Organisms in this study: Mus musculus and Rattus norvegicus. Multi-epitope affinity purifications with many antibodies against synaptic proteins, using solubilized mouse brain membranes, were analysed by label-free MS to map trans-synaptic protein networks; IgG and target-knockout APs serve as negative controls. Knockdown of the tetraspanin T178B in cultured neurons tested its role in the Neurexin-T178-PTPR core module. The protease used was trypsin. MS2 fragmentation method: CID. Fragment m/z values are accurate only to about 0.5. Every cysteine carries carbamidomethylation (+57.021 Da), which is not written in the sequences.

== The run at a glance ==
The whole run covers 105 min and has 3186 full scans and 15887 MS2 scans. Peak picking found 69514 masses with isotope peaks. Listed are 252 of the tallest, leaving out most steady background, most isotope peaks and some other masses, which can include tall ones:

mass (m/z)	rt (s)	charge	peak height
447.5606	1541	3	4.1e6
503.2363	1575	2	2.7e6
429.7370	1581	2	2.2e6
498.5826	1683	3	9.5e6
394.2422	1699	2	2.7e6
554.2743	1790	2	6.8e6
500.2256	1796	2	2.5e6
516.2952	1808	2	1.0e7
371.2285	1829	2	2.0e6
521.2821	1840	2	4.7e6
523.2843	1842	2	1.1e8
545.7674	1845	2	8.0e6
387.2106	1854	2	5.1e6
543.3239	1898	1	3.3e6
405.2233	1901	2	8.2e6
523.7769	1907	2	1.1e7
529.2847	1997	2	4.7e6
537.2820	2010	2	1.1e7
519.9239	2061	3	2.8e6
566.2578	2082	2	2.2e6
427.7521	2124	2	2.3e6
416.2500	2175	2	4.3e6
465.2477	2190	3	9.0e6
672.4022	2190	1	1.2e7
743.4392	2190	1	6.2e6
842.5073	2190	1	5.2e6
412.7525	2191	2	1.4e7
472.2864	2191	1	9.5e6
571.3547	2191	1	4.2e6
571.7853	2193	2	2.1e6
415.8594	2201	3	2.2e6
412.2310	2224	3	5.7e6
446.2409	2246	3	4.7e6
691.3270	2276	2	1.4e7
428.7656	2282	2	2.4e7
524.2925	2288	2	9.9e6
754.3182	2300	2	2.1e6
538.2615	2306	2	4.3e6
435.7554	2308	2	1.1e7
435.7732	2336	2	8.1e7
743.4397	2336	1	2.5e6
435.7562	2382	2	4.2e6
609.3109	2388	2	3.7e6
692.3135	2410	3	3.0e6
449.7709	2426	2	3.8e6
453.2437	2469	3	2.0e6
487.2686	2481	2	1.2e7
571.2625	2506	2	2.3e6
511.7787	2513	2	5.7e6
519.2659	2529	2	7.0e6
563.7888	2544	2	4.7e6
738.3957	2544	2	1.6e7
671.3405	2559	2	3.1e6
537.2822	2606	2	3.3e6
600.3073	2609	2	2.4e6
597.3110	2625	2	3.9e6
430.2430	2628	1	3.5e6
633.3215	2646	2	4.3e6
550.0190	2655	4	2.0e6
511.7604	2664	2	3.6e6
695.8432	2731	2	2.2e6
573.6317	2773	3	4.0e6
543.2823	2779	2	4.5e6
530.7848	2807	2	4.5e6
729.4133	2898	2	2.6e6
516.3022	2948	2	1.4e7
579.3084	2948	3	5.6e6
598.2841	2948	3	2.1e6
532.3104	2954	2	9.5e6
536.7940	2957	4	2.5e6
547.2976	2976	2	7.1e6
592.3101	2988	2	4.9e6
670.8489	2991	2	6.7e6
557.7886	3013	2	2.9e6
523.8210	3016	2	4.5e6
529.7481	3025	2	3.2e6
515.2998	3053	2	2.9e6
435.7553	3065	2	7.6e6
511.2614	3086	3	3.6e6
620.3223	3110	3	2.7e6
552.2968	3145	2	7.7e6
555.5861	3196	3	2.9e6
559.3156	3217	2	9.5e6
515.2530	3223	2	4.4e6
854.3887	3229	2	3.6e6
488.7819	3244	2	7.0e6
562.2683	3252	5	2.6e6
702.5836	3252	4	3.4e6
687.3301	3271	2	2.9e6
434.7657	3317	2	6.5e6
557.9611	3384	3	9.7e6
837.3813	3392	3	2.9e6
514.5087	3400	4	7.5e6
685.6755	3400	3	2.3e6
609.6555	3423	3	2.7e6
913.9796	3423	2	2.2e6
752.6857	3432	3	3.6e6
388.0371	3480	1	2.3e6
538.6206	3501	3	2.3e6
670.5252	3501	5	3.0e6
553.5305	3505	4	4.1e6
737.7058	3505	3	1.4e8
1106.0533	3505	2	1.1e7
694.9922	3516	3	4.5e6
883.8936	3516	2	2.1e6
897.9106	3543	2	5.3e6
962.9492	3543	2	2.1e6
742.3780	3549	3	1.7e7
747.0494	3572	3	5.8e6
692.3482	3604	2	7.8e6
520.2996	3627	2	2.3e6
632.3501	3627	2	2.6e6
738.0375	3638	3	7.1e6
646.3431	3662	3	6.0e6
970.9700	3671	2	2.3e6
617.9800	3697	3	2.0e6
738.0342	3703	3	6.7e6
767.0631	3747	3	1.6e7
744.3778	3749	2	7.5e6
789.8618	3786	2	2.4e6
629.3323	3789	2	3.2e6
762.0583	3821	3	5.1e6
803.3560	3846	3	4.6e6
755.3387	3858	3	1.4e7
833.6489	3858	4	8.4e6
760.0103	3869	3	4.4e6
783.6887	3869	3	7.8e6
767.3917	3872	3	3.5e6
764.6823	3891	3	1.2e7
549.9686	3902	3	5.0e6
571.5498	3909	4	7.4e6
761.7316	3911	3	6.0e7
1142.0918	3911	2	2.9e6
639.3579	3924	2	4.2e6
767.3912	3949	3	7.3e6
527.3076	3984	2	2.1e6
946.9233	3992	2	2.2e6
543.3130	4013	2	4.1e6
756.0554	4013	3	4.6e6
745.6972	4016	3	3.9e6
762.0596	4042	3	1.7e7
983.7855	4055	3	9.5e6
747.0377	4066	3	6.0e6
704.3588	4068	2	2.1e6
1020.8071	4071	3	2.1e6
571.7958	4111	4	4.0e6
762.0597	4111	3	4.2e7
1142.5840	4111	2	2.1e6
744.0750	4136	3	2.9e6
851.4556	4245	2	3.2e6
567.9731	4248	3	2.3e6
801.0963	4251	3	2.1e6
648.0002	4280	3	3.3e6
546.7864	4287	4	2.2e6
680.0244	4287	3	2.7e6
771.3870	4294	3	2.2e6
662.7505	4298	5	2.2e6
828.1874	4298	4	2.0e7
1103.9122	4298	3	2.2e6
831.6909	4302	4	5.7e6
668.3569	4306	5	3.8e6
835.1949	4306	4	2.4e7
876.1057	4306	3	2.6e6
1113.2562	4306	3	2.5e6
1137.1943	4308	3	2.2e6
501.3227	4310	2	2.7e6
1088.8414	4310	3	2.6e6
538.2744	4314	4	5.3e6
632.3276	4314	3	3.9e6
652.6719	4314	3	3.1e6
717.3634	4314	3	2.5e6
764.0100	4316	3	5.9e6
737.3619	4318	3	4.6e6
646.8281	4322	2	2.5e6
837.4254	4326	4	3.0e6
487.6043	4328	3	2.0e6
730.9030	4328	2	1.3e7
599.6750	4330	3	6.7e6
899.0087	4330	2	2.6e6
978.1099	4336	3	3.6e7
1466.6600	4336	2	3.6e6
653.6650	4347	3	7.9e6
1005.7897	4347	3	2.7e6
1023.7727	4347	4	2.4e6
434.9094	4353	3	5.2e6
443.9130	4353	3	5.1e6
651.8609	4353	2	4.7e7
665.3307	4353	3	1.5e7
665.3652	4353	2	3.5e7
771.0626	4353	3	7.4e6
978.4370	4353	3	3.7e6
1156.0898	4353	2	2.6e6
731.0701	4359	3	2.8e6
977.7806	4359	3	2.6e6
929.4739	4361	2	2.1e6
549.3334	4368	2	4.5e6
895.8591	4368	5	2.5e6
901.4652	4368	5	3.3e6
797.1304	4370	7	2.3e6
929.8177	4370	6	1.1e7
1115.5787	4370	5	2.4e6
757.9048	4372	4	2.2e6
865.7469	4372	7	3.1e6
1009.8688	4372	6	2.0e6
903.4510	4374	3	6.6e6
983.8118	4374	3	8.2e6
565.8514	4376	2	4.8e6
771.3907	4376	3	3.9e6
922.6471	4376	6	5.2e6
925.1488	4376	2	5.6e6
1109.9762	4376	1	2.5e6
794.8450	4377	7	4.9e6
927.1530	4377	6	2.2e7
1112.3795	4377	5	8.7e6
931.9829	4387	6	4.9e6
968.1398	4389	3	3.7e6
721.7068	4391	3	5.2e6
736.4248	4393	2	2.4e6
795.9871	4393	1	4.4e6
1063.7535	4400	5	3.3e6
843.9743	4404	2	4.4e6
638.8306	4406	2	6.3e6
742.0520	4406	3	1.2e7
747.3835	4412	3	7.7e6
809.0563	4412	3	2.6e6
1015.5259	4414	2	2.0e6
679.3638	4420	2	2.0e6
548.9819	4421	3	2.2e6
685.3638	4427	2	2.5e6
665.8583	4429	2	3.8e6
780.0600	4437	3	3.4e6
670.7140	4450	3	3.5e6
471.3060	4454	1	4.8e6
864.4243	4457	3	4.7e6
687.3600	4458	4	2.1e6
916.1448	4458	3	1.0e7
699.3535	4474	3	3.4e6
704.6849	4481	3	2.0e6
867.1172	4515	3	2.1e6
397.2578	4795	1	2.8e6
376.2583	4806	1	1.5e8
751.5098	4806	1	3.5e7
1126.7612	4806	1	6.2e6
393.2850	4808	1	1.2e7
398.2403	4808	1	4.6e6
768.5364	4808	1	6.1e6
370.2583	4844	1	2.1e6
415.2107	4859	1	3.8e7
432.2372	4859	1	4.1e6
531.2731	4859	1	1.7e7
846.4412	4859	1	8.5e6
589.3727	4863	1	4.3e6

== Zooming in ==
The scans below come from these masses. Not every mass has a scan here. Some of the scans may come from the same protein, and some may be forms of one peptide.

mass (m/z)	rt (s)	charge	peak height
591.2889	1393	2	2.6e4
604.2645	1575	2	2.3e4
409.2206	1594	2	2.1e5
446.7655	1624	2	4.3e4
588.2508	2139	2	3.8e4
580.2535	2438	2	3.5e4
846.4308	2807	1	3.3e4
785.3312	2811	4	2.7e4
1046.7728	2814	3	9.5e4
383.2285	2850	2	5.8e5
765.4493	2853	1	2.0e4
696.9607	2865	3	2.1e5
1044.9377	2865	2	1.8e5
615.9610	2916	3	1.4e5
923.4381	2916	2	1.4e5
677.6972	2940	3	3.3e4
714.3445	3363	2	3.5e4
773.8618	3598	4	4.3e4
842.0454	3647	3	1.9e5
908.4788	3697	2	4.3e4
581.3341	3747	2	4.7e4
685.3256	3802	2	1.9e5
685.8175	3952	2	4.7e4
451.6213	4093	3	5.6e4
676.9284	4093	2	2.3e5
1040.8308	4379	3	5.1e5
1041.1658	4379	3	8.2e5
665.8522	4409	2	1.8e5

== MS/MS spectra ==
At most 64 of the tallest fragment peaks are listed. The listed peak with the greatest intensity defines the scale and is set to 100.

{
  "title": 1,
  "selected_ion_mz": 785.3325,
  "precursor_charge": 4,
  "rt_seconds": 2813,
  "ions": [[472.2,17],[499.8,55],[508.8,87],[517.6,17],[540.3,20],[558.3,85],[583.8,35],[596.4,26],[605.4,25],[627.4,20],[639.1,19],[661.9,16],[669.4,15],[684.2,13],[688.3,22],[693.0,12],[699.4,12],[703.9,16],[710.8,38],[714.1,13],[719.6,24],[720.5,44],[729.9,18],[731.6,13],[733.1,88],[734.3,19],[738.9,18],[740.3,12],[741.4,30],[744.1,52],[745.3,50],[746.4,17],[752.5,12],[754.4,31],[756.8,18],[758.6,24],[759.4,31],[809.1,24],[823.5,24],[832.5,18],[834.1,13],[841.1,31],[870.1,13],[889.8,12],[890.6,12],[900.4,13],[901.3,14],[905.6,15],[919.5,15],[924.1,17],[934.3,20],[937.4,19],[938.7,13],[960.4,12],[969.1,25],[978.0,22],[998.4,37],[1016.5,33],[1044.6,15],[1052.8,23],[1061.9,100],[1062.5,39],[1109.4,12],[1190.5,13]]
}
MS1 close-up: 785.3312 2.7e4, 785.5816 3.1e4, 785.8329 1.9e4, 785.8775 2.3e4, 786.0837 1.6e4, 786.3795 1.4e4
Best match: FHTTCFEEGTDDIQGESPAPCGTEEPAR (90%)
Protein: Voltage-dependent P/Q-type calcium channel subunit alpha-1A (Cacna1a, P97445)
Matched peaks:
mz,ion
472.2,y4
759.4,y7
919.5,y8
1016.5,y9
508.8,y9^2+
1109.4,b9
870.1,b15^2+
934.3,b16^2+
978.0,b17^2+
1061.9,b19^2+
1190.5,b21^2+
741.4,y7-18

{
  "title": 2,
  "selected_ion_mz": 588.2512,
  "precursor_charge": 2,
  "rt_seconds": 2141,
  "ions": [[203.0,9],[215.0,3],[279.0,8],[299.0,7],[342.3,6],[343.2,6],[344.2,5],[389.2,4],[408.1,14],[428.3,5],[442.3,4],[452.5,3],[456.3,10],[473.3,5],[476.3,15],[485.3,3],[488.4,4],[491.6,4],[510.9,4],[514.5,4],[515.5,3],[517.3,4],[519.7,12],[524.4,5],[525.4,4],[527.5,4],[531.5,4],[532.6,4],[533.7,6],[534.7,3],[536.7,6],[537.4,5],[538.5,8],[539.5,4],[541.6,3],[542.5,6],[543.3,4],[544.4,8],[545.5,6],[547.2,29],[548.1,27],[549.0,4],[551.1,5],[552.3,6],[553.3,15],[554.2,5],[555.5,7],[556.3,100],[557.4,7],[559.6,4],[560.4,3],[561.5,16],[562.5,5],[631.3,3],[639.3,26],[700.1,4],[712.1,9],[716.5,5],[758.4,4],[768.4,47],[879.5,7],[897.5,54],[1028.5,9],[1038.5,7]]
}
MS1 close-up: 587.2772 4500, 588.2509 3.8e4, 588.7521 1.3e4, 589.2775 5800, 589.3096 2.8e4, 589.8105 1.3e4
Best match: M(+15.99)MEEYSLEK (95%)
Protein: Voltage-dependent P/Q-type calcium channel subunit alpha-1A (Cacna1a, P97445)
Matched peaks:
mz,ion
389.2,y3
476.3,y4
639.3,y5
768.4,y6
897.5,y7
1028.5,y8
279.0,b2
408.1,b3
879.5,y7-18

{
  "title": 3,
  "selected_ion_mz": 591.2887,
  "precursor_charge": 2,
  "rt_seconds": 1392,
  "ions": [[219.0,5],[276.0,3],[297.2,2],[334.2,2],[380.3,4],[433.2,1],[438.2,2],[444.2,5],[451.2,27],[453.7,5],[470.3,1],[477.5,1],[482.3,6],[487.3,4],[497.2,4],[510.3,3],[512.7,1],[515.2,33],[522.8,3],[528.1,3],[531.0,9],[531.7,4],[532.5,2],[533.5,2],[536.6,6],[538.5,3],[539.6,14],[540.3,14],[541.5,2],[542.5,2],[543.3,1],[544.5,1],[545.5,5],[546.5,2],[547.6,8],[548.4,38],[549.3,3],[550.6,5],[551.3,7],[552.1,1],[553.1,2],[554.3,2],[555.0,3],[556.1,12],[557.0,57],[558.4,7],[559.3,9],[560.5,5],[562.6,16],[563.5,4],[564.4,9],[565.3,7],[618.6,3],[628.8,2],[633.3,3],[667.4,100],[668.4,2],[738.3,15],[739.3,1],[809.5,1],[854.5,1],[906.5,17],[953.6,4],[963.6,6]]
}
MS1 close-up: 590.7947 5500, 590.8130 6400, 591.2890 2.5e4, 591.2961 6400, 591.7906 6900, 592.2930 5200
Best match: M(+15.99)AGPAAPPGGSPR (90%)
Protein: Voltage-dependent P/Q-type calcium channel subunit alpha-1A (Cacna1a, P97445)
Matched peaks:
mz,ion
667.4,y7
334.2,y7^2+
738.3,y8
906.5,y10
453.7,y10^2+
963.6,y11
482.3,y11^2+
219.0,b2
276.0,b3
444.2,b5
515.2,b6
497.2,b6-18
668.4,y7 M+1
739.3,y8 M+1

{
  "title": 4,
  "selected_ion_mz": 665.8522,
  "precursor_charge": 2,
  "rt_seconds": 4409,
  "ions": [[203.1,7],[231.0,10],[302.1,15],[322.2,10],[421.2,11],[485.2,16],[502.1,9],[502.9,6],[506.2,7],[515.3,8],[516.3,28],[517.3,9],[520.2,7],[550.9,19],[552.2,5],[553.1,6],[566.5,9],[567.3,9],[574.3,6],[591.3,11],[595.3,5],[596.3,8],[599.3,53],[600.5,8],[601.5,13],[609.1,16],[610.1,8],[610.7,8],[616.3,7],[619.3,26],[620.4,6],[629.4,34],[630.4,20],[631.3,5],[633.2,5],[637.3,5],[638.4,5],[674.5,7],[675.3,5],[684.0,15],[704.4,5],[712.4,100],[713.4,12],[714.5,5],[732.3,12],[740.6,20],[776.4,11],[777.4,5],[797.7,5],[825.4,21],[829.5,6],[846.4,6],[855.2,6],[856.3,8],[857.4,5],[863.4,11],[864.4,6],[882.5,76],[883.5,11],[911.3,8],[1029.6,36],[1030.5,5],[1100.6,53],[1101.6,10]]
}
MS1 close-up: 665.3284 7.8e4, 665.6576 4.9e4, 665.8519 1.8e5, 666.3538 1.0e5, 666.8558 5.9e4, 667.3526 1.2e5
Best match: VMAFGILNYFR (99%)
Protein: Voltage-dependent P/Q-type calcium channel subunit alpha-1A (Cacna1a, P97445)
Matched peaks:
mz,ion
322.2,y2
485.2,y3
599.3,y4
712.4,y5
825.4,y6
882.5,y7
1029.6,y8
515.3,y8^2+
1100.6,y9
550.9,y9^2+
616.3,y10^2+
231.0,b2
302.1,b3
506.2,b5
619.3,b6
732.3,b7
846.4,b8
829.5,b8-17
203.1,a2
421.2,a4
704.4,a7
600.5,y4 M+1
620.4,b6 M+1
713.4,y5 M+1
883.5,y7 M+1
1030.5,y8 M+1
1101.6,y9 M+1

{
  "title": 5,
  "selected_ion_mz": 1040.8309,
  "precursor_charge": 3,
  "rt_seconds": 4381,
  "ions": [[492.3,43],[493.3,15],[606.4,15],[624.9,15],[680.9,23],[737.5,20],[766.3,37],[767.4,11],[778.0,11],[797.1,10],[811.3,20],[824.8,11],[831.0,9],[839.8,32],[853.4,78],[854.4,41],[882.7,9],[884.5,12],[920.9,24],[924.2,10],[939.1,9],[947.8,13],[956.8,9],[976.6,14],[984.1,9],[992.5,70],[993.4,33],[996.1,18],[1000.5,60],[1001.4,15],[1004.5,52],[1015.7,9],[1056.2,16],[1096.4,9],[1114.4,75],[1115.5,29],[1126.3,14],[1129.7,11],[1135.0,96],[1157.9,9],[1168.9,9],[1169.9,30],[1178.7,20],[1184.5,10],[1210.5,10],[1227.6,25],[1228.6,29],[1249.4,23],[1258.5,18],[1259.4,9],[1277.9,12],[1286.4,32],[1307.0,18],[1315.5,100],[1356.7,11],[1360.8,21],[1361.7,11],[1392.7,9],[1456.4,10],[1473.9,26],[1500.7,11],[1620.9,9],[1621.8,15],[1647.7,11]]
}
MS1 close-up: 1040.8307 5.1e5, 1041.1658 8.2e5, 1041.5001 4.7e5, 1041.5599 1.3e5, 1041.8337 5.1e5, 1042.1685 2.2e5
Best match: DLDNGHINIPTGILFGSEINFSCNPGYR (99%)
Protein: Complement decay-accelerating factor, GPI-anchored (Cd55, Q61475) (or a close relative)
Matched peaks:
mz,ion
492.3,y4
606.4,y5
766.3,y6
853.4,y7
1000.5,y8
1114.4,y9
1227.6,y10
1356.7,y11
1500.7,y13
1647.7,y14
824.8,y14^2+
992.5,b9
1360.8,b13
680.9,b13^2+
737.5,b14^2+
1620.9,b15
839.8,b16^2+
947.8,b18^2+
1004.5,b19^2+
1135.0,b21^2+
1315.5,b24^2+
1210.5,y10-17
1056.2,y19-18^2+
1473.9,b27^2+ or b14
493.3,y4 M+1
767.4,y6 M+1
854.4,y7 M+1
993.4,b9 M+1
1001.4,y8 M+1
1115.5,y9 M+1
1361.7,b13 M+1

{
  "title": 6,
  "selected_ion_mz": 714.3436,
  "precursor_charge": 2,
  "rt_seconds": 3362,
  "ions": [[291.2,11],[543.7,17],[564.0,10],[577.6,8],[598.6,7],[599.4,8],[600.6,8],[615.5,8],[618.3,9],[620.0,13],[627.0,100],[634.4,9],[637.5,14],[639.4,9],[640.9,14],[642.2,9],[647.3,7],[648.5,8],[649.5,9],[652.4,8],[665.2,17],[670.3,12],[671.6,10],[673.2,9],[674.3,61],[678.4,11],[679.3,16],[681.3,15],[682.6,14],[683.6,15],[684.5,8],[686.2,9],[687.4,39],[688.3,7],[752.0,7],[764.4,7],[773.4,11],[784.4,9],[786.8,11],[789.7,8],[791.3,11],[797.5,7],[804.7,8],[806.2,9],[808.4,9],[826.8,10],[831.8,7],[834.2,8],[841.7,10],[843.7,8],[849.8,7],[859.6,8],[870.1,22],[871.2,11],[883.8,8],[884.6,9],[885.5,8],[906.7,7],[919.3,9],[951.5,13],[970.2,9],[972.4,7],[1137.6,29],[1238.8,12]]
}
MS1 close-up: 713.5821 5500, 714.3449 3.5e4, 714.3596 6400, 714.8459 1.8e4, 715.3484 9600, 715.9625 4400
Best match: LVGVSSTFCSVTGN (90%)
Protein: Complement decay-accelerating factor, GPI-anchored (Cd55, Q61475)
Matched peaks:
mz,ion
291.2,y3
637.5,y6
784.4,y7
972.4,y9
951.5,b9
1137.6,b11
1238.8,b12
773.4,b8-18

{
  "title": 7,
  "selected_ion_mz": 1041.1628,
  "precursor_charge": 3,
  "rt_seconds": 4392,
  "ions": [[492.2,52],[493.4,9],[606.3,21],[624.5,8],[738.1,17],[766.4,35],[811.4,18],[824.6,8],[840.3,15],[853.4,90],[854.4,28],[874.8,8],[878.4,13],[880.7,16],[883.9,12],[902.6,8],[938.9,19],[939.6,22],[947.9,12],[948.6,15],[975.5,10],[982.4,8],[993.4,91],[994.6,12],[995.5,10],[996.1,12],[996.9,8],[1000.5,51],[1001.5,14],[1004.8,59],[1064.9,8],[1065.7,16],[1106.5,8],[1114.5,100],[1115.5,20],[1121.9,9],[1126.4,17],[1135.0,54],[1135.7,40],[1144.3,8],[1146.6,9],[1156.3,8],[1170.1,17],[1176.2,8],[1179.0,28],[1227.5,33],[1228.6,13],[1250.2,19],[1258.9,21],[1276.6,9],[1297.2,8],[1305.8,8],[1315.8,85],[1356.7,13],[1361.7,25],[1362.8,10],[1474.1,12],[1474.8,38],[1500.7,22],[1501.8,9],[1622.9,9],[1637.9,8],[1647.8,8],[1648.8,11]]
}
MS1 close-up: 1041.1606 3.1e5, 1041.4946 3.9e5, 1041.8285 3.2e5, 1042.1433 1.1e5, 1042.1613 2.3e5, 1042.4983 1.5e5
Relative to scan 5, this peptide measures about 1.00 Da heavier. The peaks in common include scan 5's y7, y8, y9, y10, y11, y13, y14 and y14^2+.
Best match: DLDN(+0.98)GHINIPTGILFGSEINFSCNPGYR (60%); DLDNGHIN(+0.98)IPTGILFGSEINFSCNPGYR (30%)
The site of the modification is ambiguous.
Protein: Complement decay-accelerating factor, GPI-anchored (Cd55, Q61475) (or a close relative)
Matched peaks (first sequence):
mz,ion
492.2,y4
606.3,y5
853.4,y7
1000.5,y8
1114.5,y9
1227.5,y10
1356.7,y11
1500.7,y13
1647.8,y14
824.6,y14^2+
1064.9,y19^2+
1121.9,y20^2+
993.4,b9
1361.7,b13
1474.8,b14
738.1,b14^2+
811.4,b15^2+
840.3,b16^2+
883.9,b17^2+
947.9,b18^2+
1004.8,b19^2+
1135.0,b21^2+
1258.9,b23^2+
1315.8,b24^2+
982.4,y8-18
975.5,b9-18
766.4,y6 or b7
1179.0,y21^2+ or b22^2+
493.4,y4 M+1
854.4,y7 M+1
994.6,b9 M+1
1001.5,y8 M+1
1115.5,y9 M+1
1228.6,y10 M+1
1362.8,b13 M+1
1501.8,y13 M+1

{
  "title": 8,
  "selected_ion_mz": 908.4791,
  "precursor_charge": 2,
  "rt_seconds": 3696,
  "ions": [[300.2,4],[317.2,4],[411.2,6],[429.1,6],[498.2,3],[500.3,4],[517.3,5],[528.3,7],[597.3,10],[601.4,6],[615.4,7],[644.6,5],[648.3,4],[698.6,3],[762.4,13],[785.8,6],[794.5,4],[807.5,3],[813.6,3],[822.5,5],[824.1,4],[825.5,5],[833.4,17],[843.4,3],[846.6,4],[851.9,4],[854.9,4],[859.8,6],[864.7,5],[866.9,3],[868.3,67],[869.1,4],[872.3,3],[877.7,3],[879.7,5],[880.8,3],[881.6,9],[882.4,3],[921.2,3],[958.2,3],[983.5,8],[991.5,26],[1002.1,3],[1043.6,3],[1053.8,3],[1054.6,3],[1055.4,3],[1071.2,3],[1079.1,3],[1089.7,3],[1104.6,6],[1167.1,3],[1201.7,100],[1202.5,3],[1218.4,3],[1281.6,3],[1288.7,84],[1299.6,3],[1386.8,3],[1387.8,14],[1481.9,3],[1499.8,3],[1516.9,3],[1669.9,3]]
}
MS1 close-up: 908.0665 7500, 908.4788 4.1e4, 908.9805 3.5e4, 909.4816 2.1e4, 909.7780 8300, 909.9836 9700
Best match: EVAEVSPLSAANMSIAVK (99%)
Protein: Voltage-dependent P/Q-type calcium channel subunit alpha-1A (Cacna1a, P97445)
Matched peaks:
mz,ion
317.2,y3
517.3,y5
648.3,y6
762.4,y7
833.4,y8
991.5,y10
1104.6,y11
1201.7,y12
601.4,y12^2+
1288.7,y13
1387.8,y14
1516.9,y15
794.5,y16^2+
429.1,b4
528.3,b5
615.4,b6
825.5,b8
983.5,b10
1299.6,b13
1386.8,b14
411.2,b4-18
597.3,b6-18
807.5,b8-18
1281.6,b13-18
1481.9,b15-18
1202.5,y12 M+1

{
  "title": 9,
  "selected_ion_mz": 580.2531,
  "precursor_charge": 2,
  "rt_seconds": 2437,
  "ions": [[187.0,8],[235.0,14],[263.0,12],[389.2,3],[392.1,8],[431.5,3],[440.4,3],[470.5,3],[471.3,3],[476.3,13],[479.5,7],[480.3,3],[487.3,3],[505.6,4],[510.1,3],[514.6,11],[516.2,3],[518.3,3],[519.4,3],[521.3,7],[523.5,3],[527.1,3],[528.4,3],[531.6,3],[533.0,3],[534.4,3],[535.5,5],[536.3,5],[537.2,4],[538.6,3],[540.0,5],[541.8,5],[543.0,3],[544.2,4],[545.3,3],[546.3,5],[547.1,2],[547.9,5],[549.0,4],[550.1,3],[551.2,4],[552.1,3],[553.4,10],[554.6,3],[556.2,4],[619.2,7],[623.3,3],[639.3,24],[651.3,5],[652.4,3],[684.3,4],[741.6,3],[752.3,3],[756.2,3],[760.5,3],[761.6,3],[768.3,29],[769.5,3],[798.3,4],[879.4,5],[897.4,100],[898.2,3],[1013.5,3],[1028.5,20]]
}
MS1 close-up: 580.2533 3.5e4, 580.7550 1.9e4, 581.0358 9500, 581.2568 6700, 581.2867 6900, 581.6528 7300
Against scan 2, this peptide measures about 16.00 Da lighter. The peaks in common include that scan's y3, y4, y5, y6, y7 and y8. Moved by the same mass: that scan's b2 to 263.0, b3 to 392.1.
Best match: MMEEYSLEK (99%)
Protein: Voltage-dependent P/Q-type calcium channel subunit alpha-1A (Cacna1a, P97445)
Matched peaks:
mz,ion
389.2,y3
476.3,y4
639.3,y5
768.3,y6
897.4,y7
1028.5,y8
514.6,y8^2+
263.0,b2
392.1,b3
521.3,b4
684.3,b5
1013.5,b8
879.4,y7-18
235.0,a2
769.5,y6 M+1
898.2,y7 M+1

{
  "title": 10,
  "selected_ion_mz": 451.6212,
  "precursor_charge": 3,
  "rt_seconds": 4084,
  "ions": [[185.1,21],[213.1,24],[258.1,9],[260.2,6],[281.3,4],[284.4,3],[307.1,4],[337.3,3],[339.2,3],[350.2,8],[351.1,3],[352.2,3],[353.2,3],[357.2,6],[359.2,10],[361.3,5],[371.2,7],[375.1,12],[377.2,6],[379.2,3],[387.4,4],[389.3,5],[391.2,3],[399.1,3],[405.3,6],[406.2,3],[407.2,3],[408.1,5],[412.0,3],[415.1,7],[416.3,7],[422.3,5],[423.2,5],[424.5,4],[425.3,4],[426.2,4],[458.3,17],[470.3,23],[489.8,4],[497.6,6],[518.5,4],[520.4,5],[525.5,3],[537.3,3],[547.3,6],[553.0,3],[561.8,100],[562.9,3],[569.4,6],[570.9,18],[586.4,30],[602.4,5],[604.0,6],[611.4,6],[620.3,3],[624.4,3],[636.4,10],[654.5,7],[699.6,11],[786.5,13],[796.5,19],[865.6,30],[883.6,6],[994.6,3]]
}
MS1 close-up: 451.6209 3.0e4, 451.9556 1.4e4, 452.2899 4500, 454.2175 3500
Best match: LVSGIPSLQVVLK (99%)
Protein: Voltage-dependent P/Q-type calcium channel subunit alpha-1A (Cacna1a, P97445) (or a close relative)
Matched peaks:
mz,ion
260.2,y2
359.2,y3
458.3,y4
586.4,y5
699.6,y6
350.2,y6^2+
786.5,y7
883.6,y8
570.9,y11^2+
213.1,b2
357.2,b4
470.3,b5
654.5,b7
994.6,b10
547.3,b11^2+
604.0,b12^2+
865.6,y8-18
561.8,y11-18^2+
339.2,b4-18
636.4,b7-18
375.1,b8-18^2+
185.1,a2

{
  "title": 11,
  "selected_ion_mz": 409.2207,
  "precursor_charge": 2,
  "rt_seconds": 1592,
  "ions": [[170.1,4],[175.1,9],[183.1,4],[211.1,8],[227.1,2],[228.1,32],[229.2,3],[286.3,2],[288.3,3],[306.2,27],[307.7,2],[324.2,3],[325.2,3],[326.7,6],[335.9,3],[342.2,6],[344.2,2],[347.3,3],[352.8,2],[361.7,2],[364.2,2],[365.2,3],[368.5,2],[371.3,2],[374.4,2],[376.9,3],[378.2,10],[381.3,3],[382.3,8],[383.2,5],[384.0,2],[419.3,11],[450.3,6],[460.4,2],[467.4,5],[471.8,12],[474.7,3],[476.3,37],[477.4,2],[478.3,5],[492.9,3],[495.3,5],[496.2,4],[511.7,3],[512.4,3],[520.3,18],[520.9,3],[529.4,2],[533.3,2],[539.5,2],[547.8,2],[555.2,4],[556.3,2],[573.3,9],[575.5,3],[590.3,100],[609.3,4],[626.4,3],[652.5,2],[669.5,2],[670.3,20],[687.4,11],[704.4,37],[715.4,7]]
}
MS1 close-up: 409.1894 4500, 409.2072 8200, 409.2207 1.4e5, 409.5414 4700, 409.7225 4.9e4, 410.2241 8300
Best match: INNGIMR (99%)
Protein: Complement decay-accelerating factor, GPI-anchored (Cd55, Q61475) (or a close relative)
Matched peaks:
mz,ion
175.1,y1
306.2,y2
419.3,y3
476.3,y4
590.3,y5
704.4,y6
228.1,b2
342.2,b3
512.4,b5
573.3,y5-17
687.4,y6-17
211.1,b2-17
324.2,b3-18
325.2,b3-17
381.3,b4-18
495.3,b5-17
477.4,y4 M+1

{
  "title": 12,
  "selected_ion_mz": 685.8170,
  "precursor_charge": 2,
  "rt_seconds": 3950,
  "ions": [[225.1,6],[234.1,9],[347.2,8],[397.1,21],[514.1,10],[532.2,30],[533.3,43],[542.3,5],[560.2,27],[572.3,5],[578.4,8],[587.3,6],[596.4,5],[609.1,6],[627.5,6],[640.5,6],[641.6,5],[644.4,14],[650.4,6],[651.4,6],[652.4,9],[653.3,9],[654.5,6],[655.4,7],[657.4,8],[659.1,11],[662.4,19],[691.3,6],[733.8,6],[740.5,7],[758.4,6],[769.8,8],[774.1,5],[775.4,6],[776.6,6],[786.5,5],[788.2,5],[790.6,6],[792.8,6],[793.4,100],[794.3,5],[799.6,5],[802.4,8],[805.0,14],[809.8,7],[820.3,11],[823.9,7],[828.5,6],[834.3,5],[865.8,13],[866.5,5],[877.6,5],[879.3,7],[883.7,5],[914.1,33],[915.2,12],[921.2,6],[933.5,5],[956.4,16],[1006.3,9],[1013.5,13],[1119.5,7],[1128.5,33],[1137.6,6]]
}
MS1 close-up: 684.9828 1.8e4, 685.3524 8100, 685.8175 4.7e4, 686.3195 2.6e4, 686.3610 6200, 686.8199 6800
Best match: ELN(+0.98)GYMEWISK (99%)
Protein: Voltage-dependent P/Q-type calcium channel subunit alpha-1A (Cacna1a, P97445)
Matched peaks:
mz,ion
234.1,y2
347.2,y3
533.3,y4
662.4,y5
793.4,y6
956.4,y7
1013.5,y8
1128.5,y9
578.4,b5
1137.6,b9
644.4,y5-18
775.4,y6-18
225.1,b2-18
397.1,b4-18
560.2,b5-18
691.3,b6-18
820.3,b7-18
1006.3,b8-18
1119.5,b9-18
794.3,y6 M+1

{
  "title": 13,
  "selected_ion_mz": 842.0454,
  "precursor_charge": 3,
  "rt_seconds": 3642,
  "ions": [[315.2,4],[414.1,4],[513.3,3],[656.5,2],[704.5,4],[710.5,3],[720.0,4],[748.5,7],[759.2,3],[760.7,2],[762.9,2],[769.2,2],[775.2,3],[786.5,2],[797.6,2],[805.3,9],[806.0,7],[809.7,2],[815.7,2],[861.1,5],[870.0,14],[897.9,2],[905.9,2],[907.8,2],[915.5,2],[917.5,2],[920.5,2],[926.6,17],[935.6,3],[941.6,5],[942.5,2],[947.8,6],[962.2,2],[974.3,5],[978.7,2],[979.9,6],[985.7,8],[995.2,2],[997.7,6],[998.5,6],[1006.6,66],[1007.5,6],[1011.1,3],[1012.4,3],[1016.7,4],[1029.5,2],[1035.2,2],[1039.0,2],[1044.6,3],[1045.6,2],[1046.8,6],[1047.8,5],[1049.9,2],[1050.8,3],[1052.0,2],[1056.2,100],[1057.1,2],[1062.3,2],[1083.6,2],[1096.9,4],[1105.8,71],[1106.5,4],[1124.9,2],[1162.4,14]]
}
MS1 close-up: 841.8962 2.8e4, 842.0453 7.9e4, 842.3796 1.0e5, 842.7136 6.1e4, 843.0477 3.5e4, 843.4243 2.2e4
Best match: SNIVVCLENGQWSSHETFCEK (99%)
Protein: Complement decay-accelerating factor, GPI-anchored (Cd55, Q61475) (or a close relative)
Matched peaks:
mz,ion
720.0,y11^2+
748.5,y12^2+
805.3,y13^2+
870.0,y14^2+
926.6,y15^2+
1006.6,y16^2+
1056.2,y17^2+
1105.8,y18^2+
1162.4,y19^2+
315.2,b3
414.1,b4
513.3,b5
786.5,b7
1029.5,b9

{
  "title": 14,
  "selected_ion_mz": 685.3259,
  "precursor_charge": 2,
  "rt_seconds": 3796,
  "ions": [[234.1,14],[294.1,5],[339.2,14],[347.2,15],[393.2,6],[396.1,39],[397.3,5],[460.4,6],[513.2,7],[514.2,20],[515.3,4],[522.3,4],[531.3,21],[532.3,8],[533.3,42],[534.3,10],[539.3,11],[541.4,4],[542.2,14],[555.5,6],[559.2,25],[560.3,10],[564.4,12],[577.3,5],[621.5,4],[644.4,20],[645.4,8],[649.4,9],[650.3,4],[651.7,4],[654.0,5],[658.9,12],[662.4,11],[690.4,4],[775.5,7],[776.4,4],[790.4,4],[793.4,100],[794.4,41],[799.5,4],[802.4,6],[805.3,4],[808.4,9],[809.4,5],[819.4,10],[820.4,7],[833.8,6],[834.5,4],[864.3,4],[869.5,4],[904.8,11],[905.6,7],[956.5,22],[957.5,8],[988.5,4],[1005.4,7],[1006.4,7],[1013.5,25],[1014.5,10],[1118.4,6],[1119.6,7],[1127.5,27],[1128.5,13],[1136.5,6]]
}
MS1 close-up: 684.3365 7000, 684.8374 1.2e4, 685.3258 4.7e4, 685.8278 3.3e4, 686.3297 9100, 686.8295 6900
Relative to scan 12, the neutral mass is about 0.98 Da lighter. The peaks in common include scan 12's y2, y3, y4, y5, y6, y7 and y8.
Best match: ELNGYMEWISK (99%)
Protein: Voltage-dependent P/Q-type calcium channel subunit alpha-1A (Cacna1a, P97445)
Matched peaks:
mz,ion
234.1,y2
347.2,y3
533.3,y4
662.4,y5
793.4,y6
956.5,y7
1013.5,y8
1127.5,y9
564.4,y9^2+
577.3,b5
1136.5,b9
644.4,y5-18
775.5,y6-18
339.2,b3-18
396.1,b4-18
559.2,b5-18
690.4,b6-18
819.4,b7-18
1005.4,b8-18
1118.4,b9-18
1119.6,b9-17
534.3,y4 M+1
645.4,y5-18 M+1
794.4,y6 M+1
957.5,y7 M+1
1014.5,y8 M+1
1128.5,y9 M+1

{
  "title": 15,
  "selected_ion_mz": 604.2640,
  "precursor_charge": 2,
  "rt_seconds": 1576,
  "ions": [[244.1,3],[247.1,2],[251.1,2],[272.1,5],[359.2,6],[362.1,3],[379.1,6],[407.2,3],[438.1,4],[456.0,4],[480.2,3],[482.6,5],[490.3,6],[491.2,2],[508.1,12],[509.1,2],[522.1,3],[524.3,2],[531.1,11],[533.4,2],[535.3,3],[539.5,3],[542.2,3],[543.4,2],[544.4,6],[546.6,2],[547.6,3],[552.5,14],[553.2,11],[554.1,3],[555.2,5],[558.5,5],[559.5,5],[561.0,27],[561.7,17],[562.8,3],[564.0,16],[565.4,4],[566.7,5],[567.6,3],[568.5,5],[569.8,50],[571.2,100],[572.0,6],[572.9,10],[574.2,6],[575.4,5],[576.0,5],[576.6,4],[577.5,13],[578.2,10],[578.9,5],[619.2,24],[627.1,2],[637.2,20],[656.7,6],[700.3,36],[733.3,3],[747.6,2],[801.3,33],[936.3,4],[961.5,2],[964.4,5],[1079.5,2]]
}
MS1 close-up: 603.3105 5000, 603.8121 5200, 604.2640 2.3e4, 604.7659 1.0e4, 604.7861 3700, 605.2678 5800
Best match: GADYTEPDSPR (99%)
Protein: Voltage-dependent P/Q-type calcium channel subunit alpha-1A (Cacna1a, P97445)
Matched peaks:
mz,ion
272.1,y2
359.2,y3
571.2,y5
700.3,y6
801.3,y7
964.4,y8
1079.5,y9
244.1,b3
407.2,b4
508.1,b5
637.2,b6
936.3,b9
553.2,y5-18
531.1,y9-18^2+
619.2,b6-18
379.1,a4
509.1,b5 M+1
554.1,y5-18 M+1
572.0,y5 M+1

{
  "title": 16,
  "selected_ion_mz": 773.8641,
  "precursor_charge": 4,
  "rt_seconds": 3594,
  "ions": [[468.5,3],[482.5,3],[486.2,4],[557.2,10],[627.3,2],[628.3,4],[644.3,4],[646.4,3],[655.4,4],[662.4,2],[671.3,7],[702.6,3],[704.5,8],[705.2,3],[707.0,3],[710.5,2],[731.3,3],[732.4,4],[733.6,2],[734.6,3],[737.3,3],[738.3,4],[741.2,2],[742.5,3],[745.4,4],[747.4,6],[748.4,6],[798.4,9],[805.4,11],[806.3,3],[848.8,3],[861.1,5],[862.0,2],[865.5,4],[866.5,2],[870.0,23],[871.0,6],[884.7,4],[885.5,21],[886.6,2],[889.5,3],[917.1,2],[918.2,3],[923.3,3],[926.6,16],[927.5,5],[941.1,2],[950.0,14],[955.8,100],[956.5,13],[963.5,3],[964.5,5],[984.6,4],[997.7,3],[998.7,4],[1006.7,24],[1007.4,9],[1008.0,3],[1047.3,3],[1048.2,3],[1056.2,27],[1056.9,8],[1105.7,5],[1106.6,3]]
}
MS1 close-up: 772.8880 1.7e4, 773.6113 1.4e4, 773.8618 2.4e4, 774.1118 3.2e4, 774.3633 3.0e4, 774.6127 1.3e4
Best match: QVPDKSNIVVCLENGQWSSHETFCEK with an M+1 precursor (98%)
Protein: Complement decay-accelerating factor, GPI-anchored (Cd55, Q61475) (or a close relative)
Matched peaks:
mz,ion
805.4,y13^2+
870.0,y14^2+
926.6,y15^2+
1006.7,y16^2+
1056.2,y17^2+
704.5,y17^3+
955.8,y24^3+
655.4,b6

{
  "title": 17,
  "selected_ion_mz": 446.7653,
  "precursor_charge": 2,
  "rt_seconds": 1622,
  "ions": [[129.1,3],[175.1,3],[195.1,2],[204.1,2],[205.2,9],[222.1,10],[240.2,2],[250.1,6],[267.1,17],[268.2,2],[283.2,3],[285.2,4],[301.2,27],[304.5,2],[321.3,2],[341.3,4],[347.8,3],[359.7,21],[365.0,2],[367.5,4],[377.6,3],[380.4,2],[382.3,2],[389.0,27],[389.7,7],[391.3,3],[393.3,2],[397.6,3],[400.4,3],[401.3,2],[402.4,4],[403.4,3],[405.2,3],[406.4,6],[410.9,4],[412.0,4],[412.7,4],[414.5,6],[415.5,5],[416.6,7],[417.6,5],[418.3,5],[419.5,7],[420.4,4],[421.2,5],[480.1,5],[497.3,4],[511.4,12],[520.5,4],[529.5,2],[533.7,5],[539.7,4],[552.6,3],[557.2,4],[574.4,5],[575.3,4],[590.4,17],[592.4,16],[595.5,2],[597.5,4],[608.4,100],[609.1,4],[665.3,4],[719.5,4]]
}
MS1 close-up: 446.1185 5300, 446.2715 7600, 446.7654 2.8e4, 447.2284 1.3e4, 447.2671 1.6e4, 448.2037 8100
Best match: K(+27.99)QPPLPGK (45%); (+27.99)-KQPPLPGK (40%)
The site of the modification is ambiguous.
Protein: Complement decay-accelerating factor, GPI-anchored (Cd55, Q61475)
Matched peaks (first sequence):
mz,ion
204.1,y2
301.2,y3
511.4,y5
608.4,y6
285.2,b2
382.3,b3
592.4,b5
283.2,y3-18
590.4,y6-18
267.1,b2-18
574.4,b5-18

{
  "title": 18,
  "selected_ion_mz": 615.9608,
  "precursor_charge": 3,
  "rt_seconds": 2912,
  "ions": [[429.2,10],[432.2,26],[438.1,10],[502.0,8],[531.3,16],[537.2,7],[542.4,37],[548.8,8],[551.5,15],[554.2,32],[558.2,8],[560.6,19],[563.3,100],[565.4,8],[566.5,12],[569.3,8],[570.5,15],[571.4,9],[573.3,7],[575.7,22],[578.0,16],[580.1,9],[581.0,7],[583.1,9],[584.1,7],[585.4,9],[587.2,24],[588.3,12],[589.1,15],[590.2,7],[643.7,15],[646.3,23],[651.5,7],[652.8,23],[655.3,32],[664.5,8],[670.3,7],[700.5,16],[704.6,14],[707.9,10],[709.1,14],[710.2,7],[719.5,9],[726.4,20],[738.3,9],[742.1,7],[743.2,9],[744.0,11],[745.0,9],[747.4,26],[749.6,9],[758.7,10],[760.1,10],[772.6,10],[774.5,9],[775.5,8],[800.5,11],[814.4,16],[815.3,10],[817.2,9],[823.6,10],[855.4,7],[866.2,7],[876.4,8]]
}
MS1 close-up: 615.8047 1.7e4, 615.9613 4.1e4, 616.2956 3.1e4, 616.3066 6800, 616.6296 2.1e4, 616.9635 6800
Best match: AEEVILAEDETDVEQR (99%)
Protein: Voltage-dependent P/Q-type calcium channel subunit alpha-1A (Cacna1a, P97445)
Matched peaks:
mz,ion
432.2,y3
531.3,y4
646.3,y5
747.4,y6
876.4,y7
652.8,y11^2+
823.6,y14^2+
429.2,b4
542.4,b5
655.3,b6
726.4,b7
855.4,b8
707.9,b13^2+
772.6,b14^2+

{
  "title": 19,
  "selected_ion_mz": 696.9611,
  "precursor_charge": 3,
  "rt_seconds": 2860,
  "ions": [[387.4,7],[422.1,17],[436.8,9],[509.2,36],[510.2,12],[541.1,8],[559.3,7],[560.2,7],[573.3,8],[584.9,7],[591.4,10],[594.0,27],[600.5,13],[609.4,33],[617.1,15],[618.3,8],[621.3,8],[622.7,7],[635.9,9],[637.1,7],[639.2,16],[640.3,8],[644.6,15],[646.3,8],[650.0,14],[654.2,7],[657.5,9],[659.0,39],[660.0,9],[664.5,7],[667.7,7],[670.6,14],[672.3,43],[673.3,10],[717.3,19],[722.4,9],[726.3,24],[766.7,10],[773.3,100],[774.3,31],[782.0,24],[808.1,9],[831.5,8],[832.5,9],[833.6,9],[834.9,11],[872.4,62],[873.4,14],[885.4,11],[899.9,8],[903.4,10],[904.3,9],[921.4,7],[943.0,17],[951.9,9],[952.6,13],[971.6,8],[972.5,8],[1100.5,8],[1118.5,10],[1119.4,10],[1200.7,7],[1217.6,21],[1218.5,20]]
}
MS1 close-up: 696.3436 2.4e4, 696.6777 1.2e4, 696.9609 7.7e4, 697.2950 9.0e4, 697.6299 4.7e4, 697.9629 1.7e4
Best match: GESDSYTYSQVVTYSCDK (99%)
Protein: Complement decay-accelerating factor, GPI-anchored (Cd55, Q61475)
Matched peaks:
mz,ion
422.1,y3
509.2,y4
672.3,y5
773.3,y6
387.4,y6^2+
872.4,y7
436.8,y7^2+
971.6,y8
594.0,y10^2+
726.3,y12^2+
951.9,y16^2+
639.2,b6
903.4,b8
1118.5,b10
1217.6,b11
609.4,b11^2+
659.0,b12^2+
654.2,y5-18
584.9,y10-18^2+
943.0,y16-18^2+
722.4,b7-18
885.4,b8-18
1100.5,b10-18
600.5,b11-18^2+
650.0,b12-18^2+
782.0,b14-18^2+
510.2,y4 M+1
640.3,b6 M+1
673.3,y5 M+1
774.3,y6 M+1
873.4,y7 M+1
1218.5,b11 M+1

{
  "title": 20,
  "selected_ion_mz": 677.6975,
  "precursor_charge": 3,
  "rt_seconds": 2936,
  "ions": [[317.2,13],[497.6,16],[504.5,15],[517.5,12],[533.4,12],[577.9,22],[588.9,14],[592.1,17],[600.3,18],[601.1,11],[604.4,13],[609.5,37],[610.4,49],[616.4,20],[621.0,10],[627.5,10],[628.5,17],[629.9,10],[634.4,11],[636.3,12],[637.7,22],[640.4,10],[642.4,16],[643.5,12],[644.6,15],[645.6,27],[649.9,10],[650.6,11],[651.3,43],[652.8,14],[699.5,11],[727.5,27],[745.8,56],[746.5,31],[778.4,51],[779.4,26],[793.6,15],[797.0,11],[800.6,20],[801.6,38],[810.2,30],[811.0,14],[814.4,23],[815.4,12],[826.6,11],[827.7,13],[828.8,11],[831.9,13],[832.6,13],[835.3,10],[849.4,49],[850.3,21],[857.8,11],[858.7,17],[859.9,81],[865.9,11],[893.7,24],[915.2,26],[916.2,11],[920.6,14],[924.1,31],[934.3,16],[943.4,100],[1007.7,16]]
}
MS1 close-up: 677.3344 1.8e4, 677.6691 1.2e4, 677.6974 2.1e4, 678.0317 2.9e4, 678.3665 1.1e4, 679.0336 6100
Best match: AKEVAEVSPLSAANM(+15.99)SIAVK (99%)
Protein: Voltage-dependent P/Q-type calcium channel subunit alpha-1A (Cacna1a, P97445)
Matched peaks:
mz,ion
317.2,y3
517.5,y5
778.4,y7
849.4,y8
920.6,y9
609.5,y12^2+
652.8,y13^2+
814.4,b8
592.1,b12^2+
627.5,b13^2+
801.6,b16^2+
893.7,b18^2+
943.4,b19^2+
600.3,a6 or y12-18^2+
779.4,y7 M+1
815.4,b8 M+1
850.3,y8 M+1

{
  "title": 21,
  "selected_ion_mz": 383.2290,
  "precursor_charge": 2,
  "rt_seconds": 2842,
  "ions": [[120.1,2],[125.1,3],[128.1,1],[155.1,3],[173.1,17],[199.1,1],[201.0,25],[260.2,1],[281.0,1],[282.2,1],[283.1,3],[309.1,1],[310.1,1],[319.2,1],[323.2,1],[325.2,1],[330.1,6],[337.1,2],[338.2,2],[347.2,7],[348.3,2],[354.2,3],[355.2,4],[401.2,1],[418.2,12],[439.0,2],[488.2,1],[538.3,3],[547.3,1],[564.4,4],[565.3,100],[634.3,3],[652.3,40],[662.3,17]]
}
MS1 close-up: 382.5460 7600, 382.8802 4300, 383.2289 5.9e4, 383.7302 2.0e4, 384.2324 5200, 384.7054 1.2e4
Best match: LSFASLK (99%)
Protein: Complement decay-accelerating factor, GPI-anchored (Cd55, Q61475) (or a close relative)
Matched peaks:
mz,ion
260.2,y2
347.2,y3
418.2,y4
565.3,y5
283.1,y5^2+
652.3,y6
201.0,b2
634.3,y6-18
173.1,a2

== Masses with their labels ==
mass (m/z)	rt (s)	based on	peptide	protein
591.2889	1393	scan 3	M(+15.99)AGPAAPPGGSPR	Cacna1a
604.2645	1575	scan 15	GADYTEPDSPR	Cacna1a
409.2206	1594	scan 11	INNGIMR	Cd55 (or a close relative)
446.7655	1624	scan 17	K(+27.99)QPPLPGK (site uncertain)	Cd55
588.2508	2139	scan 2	M(+15.99)MEEYSLEK	Cacna1a
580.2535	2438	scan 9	MMEEYSLEK	Cacna1a
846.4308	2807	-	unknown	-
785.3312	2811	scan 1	FHTTCFEEGTDDIQGESPAPCGTEEPAR	Cacna1a
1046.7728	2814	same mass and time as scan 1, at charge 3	FHTTCFEEGTDDIQGESPAPCGTEEPAR	Cacna1a
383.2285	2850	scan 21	LSFASLK	Cd55 (or a close relative)
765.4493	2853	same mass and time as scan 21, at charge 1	LSFASLK	Cd55 (or a close relative)
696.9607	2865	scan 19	GESDSYTYSQVVTYSCDK	Cd55
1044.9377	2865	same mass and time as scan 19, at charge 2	GESDSYTYSQVVTYSCDK	Cd55
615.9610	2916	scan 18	AEEVILAEDETDVEQR	Cacna1a
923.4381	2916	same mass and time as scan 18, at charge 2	AEEVILAEDETDVEQR	Cacna1a
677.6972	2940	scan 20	AKEVAEVSPLSAANM(+15.99)SIAVK	Cacna1a
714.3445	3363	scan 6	LVGVSSTFCSVTGN	Cd55
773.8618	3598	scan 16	QVPDKSNIVVCLENGQWSSHETFCEK with an M+1 precursor	Cd55 (or a close relative)
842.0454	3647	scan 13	SNIVVCLENGQWSSHETFCEK	Cd55 (or a close relative)
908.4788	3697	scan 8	EVAEVSPLSAANMSIAVK	Cacna1a
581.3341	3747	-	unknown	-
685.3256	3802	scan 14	ELNGYMEWISK	Cacna1a
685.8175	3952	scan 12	ELN(+0.98)GYMEWISK	Cacna1a
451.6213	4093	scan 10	LVSGIPSLQVVLK	Cacna1a (or a close relative)
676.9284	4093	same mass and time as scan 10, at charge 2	LVSGIPSLQVVLK	Cacna1a (or a close relative)
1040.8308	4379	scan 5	DLDNGHINIPTGILFGSEINFSCNPGYR	Cd55 (or a close relative)
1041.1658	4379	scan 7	DLDN(+0.98)GHINIPTGILFGSEINFSCNPGYR (site uncertain)	Cd55 (or a close relative)
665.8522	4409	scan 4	VMAFGILNYFR	Cacna1a

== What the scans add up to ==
- Scans 1, 2, 3, 4, 8, 9, 10, 12, 14, 15, 18 and 20: 10 peptides of Voltage-dependent P/Q-type calcium channel subunit alpha-1A (Cacna1a, P97445). These scans cover residues 207-219, 254-281, 390-416, 745-764, 1472-1480, 1568-1578, 2263-2275 and 2295-2305 of its 2368 residues. 1 of the peptides could also come from a close relative.
- Scans 5, 6, 7, 11, 13, 16, 17, 19 and 21: 8 peptides of Complement decay-accelerating factor, GPI-anchored (Cd55, Q61475). These scans cover residues 71-96, 104-110, 135-142, 168-209 and 231-255 of its 390 residues. 5 of the peptides could also come from a close relative.